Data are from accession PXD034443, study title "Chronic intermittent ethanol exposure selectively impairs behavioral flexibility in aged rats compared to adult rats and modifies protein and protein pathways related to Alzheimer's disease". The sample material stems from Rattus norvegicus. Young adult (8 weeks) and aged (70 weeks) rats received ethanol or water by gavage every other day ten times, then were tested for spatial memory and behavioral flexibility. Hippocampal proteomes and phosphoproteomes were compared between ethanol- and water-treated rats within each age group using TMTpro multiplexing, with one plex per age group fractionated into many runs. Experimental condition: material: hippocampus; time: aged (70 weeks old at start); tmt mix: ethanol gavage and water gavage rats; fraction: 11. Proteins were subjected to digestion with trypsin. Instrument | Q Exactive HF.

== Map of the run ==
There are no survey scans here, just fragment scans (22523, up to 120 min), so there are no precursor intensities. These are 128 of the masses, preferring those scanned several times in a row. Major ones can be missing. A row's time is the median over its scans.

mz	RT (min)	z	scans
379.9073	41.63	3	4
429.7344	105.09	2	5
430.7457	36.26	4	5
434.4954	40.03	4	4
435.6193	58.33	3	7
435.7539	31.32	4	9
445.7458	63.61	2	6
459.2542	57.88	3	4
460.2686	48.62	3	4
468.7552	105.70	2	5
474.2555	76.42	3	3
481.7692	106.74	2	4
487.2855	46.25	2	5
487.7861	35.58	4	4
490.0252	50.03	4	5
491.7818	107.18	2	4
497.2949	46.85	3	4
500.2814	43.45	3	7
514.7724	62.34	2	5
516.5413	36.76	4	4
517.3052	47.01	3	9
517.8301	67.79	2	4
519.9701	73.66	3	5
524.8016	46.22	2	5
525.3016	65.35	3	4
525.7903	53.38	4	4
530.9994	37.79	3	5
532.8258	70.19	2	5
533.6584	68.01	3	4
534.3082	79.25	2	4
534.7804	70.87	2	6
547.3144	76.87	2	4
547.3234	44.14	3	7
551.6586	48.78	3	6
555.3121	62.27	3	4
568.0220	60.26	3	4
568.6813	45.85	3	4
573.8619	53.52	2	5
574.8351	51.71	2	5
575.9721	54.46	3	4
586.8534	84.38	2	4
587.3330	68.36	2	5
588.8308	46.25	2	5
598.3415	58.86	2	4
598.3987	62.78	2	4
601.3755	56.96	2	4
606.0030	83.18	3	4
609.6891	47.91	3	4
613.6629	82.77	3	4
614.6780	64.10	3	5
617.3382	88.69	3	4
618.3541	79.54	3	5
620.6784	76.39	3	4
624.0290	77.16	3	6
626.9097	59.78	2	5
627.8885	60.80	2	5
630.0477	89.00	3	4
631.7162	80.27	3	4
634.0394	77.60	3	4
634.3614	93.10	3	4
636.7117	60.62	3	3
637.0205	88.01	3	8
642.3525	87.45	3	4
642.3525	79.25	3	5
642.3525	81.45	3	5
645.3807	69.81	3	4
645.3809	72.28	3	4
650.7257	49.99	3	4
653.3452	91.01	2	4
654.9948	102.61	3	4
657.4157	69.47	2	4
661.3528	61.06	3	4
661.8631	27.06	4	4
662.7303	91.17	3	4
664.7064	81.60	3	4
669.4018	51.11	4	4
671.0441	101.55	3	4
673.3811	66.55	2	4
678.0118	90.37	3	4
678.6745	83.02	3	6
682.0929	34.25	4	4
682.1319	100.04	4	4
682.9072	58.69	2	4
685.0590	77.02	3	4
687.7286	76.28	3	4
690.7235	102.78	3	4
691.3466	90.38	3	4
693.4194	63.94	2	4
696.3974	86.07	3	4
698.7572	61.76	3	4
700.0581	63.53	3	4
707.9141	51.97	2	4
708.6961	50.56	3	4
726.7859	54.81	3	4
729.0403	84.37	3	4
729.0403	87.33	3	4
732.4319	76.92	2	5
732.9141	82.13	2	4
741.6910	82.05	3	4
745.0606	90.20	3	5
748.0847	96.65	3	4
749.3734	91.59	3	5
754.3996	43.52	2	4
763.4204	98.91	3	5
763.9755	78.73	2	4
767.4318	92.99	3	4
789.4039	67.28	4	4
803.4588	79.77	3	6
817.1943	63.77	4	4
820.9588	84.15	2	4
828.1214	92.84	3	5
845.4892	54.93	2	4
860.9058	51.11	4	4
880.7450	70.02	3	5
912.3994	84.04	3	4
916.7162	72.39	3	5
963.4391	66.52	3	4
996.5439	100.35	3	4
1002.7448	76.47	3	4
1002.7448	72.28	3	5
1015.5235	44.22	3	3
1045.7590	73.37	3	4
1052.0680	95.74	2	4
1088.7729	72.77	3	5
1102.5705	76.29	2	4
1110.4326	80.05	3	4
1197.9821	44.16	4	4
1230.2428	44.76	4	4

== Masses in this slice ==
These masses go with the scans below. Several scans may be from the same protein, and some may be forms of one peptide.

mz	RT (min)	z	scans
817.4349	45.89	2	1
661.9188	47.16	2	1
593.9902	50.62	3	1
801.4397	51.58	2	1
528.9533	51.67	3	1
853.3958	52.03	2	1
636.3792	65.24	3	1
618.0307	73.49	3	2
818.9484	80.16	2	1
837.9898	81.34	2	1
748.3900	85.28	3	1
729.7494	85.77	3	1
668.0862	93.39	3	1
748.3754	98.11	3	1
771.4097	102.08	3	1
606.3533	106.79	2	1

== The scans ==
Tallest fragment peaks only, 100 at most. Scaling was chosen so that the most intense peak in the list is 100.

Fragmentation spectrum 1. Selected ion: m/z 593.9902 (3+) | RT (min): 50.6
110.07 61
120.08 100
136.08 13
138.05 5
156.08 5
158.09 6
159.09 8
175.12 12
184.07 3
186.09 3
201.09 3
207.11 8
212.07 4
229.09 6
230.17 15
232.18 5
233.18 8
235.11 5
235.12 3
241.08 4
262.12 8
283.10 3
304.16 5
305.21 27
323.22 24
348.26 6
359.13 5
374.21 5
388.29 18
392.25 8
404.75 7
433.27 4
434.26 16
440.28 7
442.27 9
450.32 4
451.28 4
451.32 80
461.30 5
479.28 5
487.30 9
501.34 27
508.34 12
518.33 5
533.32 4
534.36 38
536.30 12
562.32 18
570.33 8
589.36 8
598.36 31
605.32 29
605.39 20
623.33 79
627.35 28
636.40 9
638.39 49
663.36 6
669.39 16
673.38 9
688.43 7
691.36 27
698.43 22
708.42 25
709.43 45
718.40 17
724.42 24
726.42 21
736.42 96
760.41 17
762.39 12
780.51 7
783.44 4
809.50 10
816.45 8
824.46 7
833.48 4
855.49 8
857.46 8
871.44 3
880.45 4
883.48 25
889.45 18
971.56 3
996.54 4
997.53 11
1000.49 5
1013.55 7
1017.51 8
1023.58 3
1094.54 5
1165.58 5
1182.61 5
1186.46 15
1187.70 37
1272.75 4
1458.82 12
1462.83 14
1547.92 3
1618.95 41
Rank 1: [TMTpro]-SSGSLFNNAM[Oxidation]K[TMTpro] (0.99)
Assigned peaks:
120.08 F immonium
305.21 cleaved tag
392.25 b1
451.28 a2
451.32 y1
479.28 b2
534.36 y2-CH4SO
536.30 b3
598.36 y2
605.32 b4-H2O
605.39 y3-CH4SO
623.33 b4
669.39 y3
708.42 a5
718.40 b5-H2O
736.42 b5
783.44 y4
833.48 y5-CH4SO
855.49 a6
880.45 y5-NH3
883.48 b6
997.53 b7
1094.54 b8-NH3
1165.58 b9-NH3
1182.61 b9

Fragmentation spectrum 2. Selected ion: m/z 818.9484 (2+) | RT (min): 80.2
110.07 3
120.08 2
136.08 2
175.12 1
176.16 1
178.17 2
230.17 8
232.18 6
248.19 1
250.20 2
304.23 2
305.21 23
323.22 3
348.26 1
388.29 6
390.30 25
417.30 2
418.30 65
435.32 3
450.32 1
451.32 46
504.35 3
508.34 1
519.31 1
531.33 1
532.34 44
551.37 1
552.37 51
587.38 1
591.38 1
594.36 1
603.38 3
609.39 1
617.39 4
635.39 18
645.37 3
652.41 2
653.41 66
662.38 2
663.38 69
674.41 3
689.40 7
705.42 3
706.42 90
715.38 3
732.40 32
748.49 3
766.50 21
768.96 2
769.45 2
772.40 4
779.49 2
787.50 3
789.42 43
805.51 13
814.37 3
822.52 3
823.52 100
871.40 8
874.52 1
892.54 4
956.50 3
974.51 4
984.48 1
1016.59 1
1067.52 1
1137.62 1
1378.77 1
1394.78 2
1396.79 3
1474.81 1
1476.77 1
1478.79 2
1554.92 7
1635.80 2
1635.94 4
Rank 1: [TMTpro]-INMC[Trioxidation]GLTTK[TMTpro] (0.90)
Assigned peaks:
305.21 cleaved tag
390.30 a1
418.30 b1
451.32 y1
504.35 a2
532.34 b2
552.37 y2
635.39 a3
645.37 b3-H2O
653.41 y3
663.38 b3
748.49 y4-H2O
766.50 y4
805.51 y5-H2O
814.37 b4
823.52 y5
871.40 b5
956.50 y6-H2O
974.51 y6
984.48 b6
1067.52 b7-H2O

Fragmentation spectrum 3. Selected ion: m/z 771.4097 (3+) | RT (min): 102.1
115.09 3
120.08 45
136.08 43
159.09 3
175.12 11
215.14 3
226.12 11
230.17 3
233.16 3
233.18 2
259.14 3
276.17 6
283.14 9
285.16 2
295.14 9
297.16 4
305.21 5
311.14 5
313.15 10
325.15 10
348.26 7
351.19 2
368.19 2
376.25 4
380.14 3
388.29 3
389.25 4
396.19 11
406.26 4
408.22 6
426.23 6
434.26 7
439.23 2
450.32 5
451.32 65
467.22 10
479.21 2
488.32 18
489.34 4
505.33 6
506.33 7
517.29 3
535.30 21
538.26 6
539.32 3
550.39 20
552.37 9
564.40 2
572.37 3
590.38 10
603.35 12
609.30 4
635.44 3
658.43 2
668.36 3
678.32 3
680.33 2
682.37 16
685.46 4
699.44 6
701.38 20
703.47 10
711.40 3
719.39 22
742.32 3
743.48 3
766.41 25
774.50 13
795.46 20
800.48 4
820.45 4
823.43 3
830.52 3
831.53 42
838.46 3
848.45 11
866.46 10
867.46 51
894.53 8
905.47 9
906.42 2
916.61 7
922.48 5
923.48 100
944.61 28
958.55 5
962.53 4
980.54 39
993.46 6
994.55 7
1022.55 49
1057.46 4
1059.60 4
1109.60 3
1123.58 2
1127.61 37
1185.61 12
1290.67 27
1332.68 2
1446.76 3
Rank 1: [TMTpro]-ETPSFGVYFLTYDVLTR (0.99)
Assigned peaks:
120.08 F immonium
136.08 Y immonium
175.12 y1
215.14 internal LT
259.14 y2-NH3
276.17 y2
283.14 internal YF-CO
305.21 cleaved tag
311.14 internal YF
380.14 internal TYD
389.25 y3
406.26 a1
434.26 b1
479.21 internal TYDV
488.32 y4
517.29 b2-H2O
535.30 b2
603.35 y5
701.38 b4-H2O
719.39 b4
766.41 y6
838.46 a5
848.45 b5-H2O
866.46 b5
867.46 y7
905.47 b6-H2O
923.48 b6
962.53 y8-H2O
980.54 y8
994.55 a7
1022.55 b7
1109.60 y9-H2O
1127.61 y9
1185.61 b8
1290.67 y10
1332.68 b9
1446.76 y12

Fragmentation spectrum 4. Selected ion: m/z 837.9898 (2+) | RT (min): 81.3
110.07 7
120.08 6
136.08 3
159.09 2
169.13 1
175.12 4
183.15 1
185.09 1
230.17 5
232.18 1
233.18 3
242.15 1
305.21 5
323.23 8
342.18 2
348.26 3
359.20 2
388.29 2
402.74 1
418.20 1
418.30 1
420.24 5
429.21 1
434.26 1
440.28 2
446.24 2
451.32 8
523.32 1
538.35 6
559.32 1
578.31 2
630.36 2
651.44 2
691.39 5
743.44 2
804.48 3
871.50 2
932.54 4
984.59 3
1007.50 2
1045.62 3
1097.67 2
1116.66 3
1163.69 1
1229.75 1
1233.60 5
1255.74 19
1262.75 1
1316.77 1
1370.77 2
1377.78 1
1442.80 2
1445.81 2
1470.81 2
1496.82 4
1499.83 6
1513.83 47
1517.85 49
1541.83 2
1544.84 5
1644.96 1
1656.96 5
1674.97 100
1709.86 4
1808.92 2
Rank 1: no peptide assigned

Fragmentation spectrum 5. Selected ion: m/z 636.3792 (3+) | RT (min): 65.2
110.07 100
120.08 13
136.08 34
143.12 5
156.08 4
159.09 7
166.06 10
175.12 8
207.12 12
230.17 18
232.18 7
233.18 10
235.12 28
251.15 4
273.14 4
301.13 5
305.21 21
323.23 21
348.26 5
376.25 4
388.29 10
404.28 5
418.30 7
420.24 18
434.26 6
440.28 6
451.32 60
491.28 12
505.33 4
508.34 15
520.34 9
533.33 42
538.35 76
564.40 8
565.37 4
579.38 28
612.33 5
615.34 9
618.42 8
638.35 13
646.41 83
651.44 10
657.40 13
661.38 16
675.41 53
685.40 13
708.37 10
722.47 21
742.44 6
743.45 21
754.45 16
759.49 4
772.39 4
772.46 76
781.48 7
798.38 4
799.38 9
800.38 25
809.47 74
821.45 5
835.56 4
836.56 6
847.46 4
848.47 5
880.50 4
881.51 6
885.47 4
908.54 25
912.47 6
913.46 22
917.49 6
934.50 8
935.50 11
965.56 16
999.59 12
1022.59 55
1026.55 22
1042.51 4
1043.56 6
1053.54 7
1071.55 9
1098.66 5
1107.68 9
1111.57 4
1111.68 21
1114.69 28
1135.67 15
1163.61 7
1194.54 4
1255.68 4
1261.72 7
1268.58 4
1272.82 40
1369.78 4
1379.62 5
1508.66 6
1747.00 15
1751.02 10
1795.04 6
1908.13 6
Rank 1: [TMTpro]-DLIYVGGLPHSK[TMTpro] (0.99)
Assigned peaks:
110.07 H immonium
136.08 Y immonium
207.12 internal PH-CO
235.12 internal PH
305.21 cleaved tag
420.24 b1
451.32 y1
505.33 a2
520.34 y2-H2O
533.33 b2
538.35 y2
618.42 a3
646.41 b3
657.40 y3-H2O
675.41 y3
685.40 b10 2+
754.45 y4-H2O
772.46 y4
781.48 a4
809.47 b4
908.54 b5
965.56 b6
999.59 y7
1022.59 b7
1098.66 y8
1107.68 a8
1135.67 b8
1261.72 y9
1369.78 b10

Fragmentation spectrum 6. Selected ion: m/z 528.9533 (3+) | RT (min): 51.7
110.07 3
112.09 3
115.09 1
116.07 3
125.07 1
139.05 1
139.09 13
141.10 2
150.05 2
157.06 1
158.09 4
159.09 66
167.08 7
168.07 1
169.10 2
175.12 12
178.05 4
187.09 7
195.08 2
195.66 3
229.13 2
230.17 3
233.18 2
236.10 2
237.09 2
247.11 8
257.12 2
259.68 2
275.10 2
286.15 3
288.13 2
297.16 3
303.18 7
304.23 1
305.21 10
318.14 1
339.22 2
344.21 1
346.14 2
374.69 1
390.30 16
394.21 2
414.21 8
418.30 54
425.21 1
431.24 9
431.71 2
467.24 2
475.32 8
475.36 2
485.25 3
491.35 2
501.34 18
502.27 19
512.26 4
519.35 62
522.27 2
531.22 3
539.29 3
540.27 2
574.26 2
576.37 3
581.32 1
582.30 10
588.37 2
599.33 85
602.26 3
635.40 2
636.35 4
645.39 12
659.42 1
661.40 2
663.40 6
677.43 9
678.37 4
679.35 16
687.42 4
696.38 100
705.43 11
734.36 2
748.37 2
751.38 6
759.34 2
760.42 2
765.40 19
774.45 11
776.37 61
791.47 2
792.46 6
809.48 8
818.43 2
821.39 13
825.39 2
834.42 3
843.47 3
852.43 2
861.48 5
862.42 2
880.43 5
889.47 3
Rank 1: unassigned

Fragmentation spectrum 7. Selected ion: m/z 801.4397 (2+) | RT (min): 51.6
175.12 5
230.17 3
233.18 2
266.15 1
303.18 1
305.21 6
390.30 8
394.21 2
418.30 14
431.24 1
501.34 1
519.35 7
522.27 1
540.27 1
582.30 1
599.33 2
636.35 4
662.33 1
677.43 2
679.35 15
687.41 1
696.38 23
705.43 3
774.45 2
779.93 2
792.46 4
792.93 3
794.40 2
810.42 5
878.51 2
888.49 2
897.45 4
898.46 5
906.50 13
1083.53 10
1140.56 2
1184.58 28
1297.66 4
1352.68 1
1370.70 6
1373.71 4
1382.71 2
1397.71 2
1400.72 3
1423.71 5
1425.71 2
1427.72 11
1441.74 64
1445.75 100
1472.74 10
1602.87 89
Rank 1: [TMTpro]-ITWSNPPAQGAR (0.99)
Assigned peaks:
175.12 y1
266.15 internal PPA
303.18 y3
305.21 cleaved tag
390.30 a1
394.21 internal PPAQ
418.30 b1
431.24 y4
501.34 b2-H2O
519.35 b2
522.27 internal PPAQGA
582.30 y6-NH3
599.33 y6
677.43 a3
679.35 y7-NH3
687.41 b3-H2O
696.38 y7
705.43 b3
774.45 b4-H2O
792.46 b4
792.93 precursor-NH3 2+
810.42 y8
878.51 a5
888.49 b5-H2O
897.45 y9
906.50 b5
1083.53 y10
1184.58 y11

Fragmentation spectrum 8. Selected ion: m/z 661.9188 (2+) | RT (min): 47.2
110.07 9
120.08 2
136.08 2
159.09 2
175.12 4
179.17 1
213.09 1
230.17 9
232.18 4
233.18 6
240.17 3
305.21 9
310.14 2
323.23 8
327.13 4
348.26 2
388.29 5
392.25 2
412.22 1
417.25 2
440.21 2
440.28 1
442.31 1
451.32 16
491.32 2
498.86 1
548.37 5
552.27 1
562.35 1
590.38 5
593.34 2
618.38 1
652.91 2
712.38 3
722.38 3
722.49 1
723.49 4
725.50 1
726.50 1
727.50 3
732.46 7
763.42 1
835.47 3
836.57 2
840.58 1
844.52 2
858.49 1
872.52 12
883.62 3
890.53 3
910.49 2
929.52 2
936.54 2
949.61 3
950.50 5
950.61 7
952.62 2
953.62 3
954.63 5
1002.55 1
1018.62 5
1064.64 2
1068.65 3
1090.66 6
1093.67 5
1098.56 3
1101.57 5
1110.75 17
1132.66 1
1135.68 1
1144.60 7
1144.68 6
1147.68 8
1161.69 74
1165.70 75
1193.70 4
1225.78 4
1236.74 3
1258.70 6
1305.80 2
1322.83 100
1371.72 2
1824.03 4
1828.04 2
Rank 1: [TMTpro]-SVAVNPK[TMTpro] (0.50)
Assigned peaks:
305.21 cleaved tag
392.25 b1
451.32 y1
491.32 b2
548.37 y2
562.35 b3
652.91 precursor-H2O 2+
844.52 a6
872.52 b6
1322.83 precursor

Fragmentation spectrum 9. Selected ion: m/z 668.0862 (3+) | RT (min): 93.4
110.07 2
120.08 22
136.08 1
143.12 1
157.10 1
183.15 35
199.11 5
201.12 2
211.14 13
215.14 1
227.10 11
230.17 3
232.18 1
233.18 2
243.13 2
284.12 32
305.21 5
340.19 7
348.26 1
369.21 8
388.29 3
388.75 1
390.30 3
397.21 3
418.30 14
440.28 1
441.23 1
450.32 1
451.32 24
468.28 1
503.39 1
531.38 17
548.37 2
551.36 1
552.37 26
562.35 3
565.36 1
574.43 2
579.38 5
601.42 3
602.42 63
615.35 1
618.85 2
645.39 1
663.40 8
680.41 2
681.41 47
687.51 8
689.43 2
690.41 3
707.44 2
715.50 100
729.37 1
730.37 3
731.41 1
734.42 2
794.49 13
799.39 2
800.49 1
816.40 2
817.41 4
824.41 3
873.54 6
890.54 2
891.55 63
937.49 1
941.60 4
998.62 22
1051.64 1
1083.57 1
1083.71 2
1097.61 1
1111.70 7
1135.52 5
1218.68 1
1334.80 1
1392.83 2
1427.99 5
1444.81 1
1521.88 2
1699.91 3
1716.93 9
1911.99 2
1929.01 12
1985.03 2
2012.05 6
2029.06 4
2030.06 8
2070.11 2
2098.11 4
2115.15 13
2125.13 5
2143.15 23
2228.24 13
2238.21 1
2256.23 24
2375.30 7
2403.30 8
Rank 1: [TMTpro]-LIAIPEGIPIETK[TMTpro] (0.99)
Assigned peaks:
183.15 internal IP-CO
199.11 internal PE-CO
211.14 internal IP
215.14 internal IE-CO
227.10 internal PE
243.13 internal IE
284.12 internal PEG
305.21 cleaved tag
340.19 internal IPE
388.75 y4-H2O 2+
390.30 a1
397.21 internal IPEG
418.30 b1
441.23 internal PIET
451.32 y1
503.39 a2
531.38 b2
552.37 y2
574.43 a3
602.42 b3
663.40 y3-H2O
681.41 y3
687.51 a4
715.50 b4
794.49 y4
873.54 y5-H2O
891.55 y5
941.60 b6
998.62 b7
1083.71 a8
1111.70 b8

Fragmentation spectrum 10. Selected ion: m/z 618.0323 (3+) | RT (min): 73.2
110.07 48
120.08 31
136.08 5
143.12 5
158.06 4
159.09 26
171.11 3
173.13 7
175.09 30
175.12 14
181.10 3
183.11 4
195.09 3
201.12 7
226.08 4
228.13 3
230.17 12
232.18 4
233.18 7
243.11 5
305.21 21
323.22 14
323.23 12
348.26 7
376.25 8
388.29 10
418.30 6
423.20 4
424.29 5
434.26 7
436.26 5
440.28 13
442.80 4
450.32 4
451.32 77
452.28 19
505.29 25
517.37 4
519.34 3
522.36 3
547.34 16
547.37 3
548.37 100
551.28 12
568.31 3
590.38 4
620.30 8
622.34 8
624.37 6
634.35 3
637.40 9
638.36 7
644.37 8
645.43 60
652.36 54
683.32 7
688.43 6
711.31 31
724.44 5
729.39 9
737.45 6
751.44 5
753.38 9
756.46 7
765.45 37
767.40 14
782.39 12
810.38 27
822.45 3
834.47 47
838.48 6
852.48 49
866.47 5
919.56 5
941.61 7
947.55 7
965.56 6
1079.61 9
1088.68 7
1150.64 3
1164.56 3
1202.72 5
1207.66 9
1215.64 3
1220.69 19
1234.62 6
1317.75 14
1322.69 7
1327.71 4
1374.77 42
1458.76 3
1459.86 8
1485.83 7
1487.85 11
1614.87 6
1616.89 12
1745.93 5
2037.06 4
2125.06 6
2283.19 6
Rank 1: [TMTpro]-AEFLSLNQPPK[TMTpro] (0.99)
Assigned peaks:
120.08 F immonium
173.13 internal LS-CO
183.11 internal LS-H2O
201.12 internal LS
228.13 internal LN
243.11 internal NQ
305.21 cleaved tag
323.22 y3 2+
348.26 a1
376.25 b1
451.32 y1
505.29 b2
548.37 y2
624.37 a3
634.35 b3-H2O
645.43 y3
652.36 b3
737.45 a4
756.46 y4-NH3
765.45 b4
834.47 b5-H2O
852.48 b5
947.55 b6-H2O
965.56 b6
1079.61 b7
1207.66 b8

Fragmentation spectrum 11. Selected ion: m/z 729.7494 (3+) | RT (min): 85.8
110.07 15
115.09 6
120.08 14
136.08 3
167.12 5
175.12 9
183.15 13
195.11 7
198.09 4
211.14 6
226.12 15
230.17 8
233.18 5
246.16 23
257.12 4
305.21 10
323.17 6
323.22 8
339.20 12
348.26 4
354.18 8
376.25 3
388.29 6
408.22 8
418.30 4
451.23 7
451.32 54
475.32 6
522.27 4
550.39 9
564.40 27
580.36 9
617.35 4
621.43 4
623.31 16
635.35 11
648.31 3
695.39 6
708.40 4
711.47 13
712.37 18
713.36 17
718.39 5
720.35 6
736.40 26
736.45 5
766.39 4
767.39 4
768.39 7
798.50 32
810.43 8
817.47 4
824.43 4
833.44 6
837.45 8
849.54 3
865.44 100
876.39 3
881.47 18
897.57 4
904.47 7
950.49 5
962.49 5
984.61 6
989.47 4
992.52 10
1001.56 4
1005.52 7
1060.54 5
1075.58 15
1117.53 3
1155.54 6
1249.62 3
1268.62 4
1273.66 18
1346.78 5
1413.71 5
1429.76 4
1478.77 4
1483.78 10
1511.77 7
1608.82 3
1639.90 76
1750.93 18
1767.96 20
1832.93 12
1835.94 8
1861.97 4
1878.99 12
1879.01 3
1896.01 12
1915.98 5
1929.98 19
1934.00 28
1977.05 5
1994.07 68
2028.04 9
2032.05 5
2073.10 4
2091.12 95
Rank 1: [TMTpro]-GC[Carbamidomethyl]TLEPIQSVSFLK[TMTpro] (0.99)
Assigned peaks:
120.08 F immonium
305.21 cleaved tag
339.20 internal PIQ
451.32 y1
522.27 b2
564.40 y2
623.31 b3
708.40 a4
711.47 y3
718.39 b4-H2O
736.40 b4
798.50 y4
837.45 a5
865.44 b5
897.57 y5
962.49 b6
984.61 y6
1075.58 b7

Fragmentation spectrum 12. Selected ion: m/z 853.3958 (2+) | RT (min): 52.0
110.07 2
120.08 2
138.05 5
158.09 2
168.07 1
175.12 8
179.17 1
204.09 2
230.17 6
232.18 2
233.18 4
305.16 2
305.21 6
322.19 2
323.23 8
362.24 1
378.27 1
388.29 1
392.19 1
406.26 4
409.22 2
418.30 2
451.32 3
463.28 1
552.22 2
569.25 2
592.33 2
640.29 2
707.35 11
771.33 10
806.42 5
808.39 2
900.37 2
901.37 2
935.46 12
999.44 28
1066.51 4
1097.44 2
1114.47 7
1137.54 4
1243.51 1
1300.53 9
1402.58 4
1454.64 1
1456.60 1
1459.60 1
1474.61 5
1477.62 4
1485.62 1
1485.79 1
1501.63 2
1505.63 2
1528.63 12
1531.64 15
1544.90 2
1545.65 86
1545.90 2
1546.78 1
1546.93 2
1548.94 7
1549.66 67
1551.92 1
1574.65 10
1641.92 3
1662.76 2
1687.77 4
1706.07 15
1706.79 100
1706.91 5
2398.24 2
Rank 1: [TMTpro]-TGEDVEMAC[Carbamidomethyl]SFR (0.99)
Assigned peaks:
120.08 F immonium
158.09 y1-NH3
175.12 y1
305.16 y2-NH3
305.21 cleaved tag
322.19 y2
378.27 a1
392.19 y3-NH3
406.26 b1
409.22 y3
463.28 b2
552.22 y4-NH3
569.25 y4
592.33 b3
640.29 y5
707.35 b4
771.33 y6
806.42 b5
900.37 y7
935.46 b6
999.44 y8
1066.51 b7
1097.44 y9-NH3
1114.47 y9
1137.54 b8
1243.51 y10
1300.53 y11

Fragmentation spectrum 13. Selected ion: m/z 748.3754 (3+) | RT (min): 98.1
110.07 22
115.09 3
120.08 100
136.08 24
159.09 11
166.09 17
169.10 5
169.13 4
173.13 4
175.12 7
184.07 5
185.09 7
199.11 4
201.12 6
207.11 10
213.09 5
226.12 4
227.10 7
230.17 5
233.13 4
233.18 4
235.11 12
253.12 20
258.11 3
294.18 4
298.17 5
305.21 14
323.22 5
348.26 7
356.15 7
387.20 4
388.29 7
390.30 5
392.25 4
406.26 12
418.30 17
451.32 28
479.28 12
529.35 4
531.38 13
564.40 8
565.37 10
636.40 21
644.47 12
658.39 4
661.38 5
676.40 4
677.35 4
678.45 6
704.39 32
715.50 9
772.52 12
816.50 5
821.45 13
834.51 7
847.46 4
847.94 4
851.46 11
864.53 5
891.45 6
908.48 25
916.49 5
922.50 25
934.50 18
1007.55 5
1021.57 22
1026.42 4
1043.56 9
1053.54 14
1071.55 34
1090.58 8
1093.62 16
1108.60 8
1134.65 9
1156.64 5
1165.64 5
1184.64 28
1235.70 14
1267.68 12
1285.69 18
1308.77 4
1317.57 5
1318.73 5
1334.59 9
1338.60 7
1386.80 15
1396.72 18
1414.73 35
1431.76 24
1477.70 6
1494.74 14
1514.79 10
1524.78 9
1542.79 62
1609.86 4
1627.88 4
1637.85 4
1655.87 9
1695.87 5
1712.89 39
Rank 1: [TMTpro]-TPGTWSHITEQIGMFSF (0.99)
Assigned peaks:
110.07 H immonium
120.08 F immonium
159.09 W immonium
166.09 y1
235.11 y2-H2O
253.12 y2
258.11 internal EQ
305.21 cleaved tag
406.26 b1
661.38 b4
847.46 b5
847.94 b13-H2O 2+
916.49 b6-H2O
934.50 b6
1043.56 a7
1053.54 b7-H2O
1071.55 b7
1156.64 a8
1184.64 b8
1267.68 b9-H2O
1285.69 b9
1396.72 b10-H2O
1414.73 b10
1514.79 a11
1524.78 b11-H2O
1542.79 b11
1627.88 a12
1655.87 b12
1695.87 b13-NH3
1712.89 b13

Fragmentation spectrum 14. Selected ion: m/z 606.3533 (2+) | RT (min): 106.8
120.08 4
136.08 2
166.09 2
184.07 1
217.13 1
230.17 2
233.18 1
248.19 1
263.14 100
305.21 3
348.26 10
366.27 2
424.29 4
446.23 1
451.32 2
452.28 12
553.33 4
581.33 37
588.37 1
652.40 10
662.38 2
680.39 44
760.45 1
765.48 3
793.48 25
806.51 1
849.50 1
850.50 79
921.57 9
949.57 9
Rank 1: [TMTpro]-FEVLGVPF (0.99)
Assigned peaks:
120.08 F immonium
166.09 y1
263.14 y2
305.21 cleaved tag
424.29 a1
452.28 b1
553.33 a2
581.33 b2
652.40 a3
662.38 b3-H2O
680.39 b3
765.48 a4
793.48 b4
850.50 b5
921.57 a6
949.57 b6

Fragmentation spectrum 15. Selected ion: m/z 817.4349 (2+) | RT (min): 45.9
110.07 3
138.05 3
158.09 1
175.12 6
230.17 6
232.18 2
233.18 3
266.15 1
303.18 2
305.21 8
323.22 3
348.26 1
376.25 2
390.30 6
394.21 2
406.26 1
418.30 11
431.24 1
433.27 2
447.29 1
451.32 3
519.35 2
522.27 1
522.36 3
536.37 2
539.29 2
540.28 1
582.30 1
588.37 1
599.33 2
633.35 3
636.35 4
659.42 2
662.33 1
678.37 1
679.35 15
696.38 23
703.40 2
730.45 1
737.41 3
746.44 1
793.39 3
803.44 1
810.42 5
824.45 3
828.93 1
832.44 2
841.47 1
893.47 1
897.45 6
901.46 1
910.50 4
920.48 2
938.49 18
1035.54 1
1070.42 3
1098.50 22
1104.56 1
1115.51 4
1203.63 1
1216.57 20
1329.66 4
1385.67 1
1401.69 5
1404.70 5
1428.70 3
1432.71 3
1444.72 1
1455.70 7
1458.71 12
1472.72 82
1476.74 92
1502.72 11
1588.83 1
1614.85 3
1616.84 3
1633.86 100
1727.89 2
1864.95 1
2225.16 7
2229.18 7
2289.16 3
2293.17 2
Against scan 7, the neutral mass is about 31.99 Da heavier. Recurring here: scan 7's b2, y1, y3, y4, y6, y7, y8 and y9. Shifted by that mass: that scan's b3 to 737.41, b4 to 824.45, b5 to 938.49, y11 to 1216.57.
Rank 1: [TMTpro]-ITW[Dioxidation]SNPPAQGAR (0.90)
Assigned peaks:
158.09 y1-NH3
175.12 y1
266.15 internal PPA
303.18 y3
305.21 cleaved tag
390.30 a1
394.21 internal PPAQ
418.30 b1
431.24 y4
519.35 b2
522.27 internal PPAQGA
582.30 y6-NH3
599.33 y6
679.35 y7-NH3
696.38 y7
737.41 b3
793.39 y8-NH3
810.42 y8
824.45 b4
897.45 y9
910.50 a5
920.48 b5-H2O
938.49 b5
1035.54 b6
1098.50 y10-NH3
1203.63 b8
1216.57 y11
1633.86 precursor

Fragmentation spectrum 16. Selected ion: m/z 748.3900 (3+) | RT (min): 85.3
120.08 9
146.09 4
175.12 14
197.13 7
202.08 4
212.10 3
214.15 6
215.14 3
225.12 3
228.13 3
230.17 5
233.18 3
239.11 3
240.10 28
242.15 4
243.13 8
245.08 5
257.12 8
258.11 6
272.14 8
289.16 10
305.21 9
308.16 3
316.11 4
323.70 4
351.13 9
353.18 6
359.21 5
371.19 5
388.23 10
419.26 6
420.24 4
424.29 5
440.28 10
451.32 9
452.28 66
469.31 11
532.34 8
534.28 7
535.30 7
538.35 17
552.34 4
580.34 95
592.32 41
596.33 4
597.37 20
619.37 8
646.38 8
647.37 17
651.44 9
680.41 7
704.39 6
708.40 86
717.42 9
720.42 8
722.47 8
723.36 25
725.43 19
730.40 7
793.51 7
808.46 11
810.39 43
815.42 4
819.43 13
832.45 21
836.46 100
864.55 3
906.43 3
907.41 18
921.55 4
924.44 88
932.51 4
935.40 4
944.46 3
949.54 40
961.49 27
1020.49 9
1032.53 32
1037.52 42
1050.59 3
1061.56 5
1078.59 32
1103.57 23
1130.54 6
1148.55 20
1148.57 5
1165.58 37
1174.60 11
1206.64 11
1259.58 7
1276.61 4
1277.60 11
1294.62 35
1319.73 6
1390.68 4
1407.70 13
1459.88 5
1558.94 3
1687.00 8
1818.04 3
Rank 1: [TMTpro]-FQQQLEQLNSMGFVNR (0.99)
Assigned peaks:
120.08 F immonium
175.12 y1
202.08 internal NS
214.15 internal QL-CO
215.14 internal LE-CO
225.12 internal LE-H2O
228.13 internal LN
240.10 internal EQ-H2O
242.15 internal QL
243.13 internal LE
257.12 internal QQ
258.11 internal EQ
272.14 y2-NH3
289.16 y2
305.21 cleaved tag
353.18 internal QLE-H2O
371.19 internal QLE
388.23 y3
424.29 a1
452.28 b1
535.30 y4
552.34 a2
580.34 b2
592.32 y5
680.41 a3
708.40 b3
723.36 y6
808.46 a4
810.39 y7
819.43 b4-NH3
836.46 b4
906.43 y8-H2O
907.41 y8-NH3
921.55 a5
924.44 y8
932.51 b5-NH3
949.54 b5
1020.49 y9-NH3
1037.52 y9
1050.59 a6
1061.56 b6-NH3
1078.59 b6
1148.55 y10-NH3
1165.58 y10
1206.64 b7
1276.61 y11-H2O
1277.60 y11-NH3
1294.62 y11
1319.73 b8
1390.68 y12-NH3
1407.70 y12

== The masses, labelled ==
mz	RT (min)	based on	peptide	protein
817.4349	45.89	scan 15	[TMTpro]-ITW[Dioxidation]SNPPAQGAR	Got1
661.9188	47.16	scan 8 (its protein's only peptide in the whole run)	[TMTpro]-SVAVNPK[TMTpro] (only a guess)	Smc4, if the peptide is right (rests on one peptide)
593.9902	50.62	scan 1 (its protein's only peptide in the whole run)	[TMTpro]-SSGSLFNNAM[Oxidation]K[TMTpro]	Mug1 (or a close relative) (rests on one peptide)
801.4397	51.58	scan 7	[TMTpro]-ITWSNPPAQGAR	Got1
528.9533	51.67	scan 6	no label	-
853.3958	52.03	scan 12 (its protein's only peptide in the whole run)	[TMTpro]-TGEDVEMAC[Carbamidomethyl]SFR	Ig-like domain-containing protein (A0ABK0LXE8) (rests on one peptide)
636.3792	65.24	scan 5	[TMTpro]-DLIYVGGLPHSK[TMTpro]	Lama1
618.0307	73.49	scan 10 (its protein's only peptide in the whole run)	[TMTpro]-AEFLSLNQPPK[TMTpro]	Plpp7 (rests on one peptide)
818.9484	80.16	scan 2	[TMTpro]-INMC[Trioxidation]GLTTK[TMTpro]	Got1
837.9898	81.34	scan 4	no label	-
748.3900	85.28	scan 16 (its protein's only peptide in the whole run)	[TMTpro]-FQQQLEQLNSMGFVNR	Ubqln4 (rests on one peptide)
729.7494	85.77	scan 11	[TMTpro]-GC[Carbamidomethyl]TLEPIQSVSFLK[TMTpro]	Lama1
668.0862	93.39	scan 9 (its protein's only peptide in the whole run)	[TMTpro]-LIAIPEGIPIETK[TMTpro]	Lingo2 (rests on one peptide)
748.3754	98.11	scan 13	[TMTpro]-TPGTWSHITEQIGMFSF	Got1
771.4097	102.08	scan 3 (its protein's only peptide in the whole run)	[TMTpro]-ETPSFGVYFLTYDVLTR	Slc25a29 (rests on one peptide)
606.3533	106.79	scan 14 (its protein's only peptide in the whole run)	[TMTpro]-FEVLGVPF	Rab34 (rests on one peptide)

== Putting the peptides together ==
- Scans 2, 7, 13 and 15: 3 peptides of Aspartate aminotransferase, cytoplasmic (Got1, P13221). These scans cover residues 294-305, 347-363 and 388-396 of its 413 residues.
- Scans 5 and 11: 2 peptides of Basement membrane-specific heparan sulfate proteoglycan core protein (Lama1, D4A409). These scans cover residues 2439-2450 and 2487-2500 of its 3083 residues.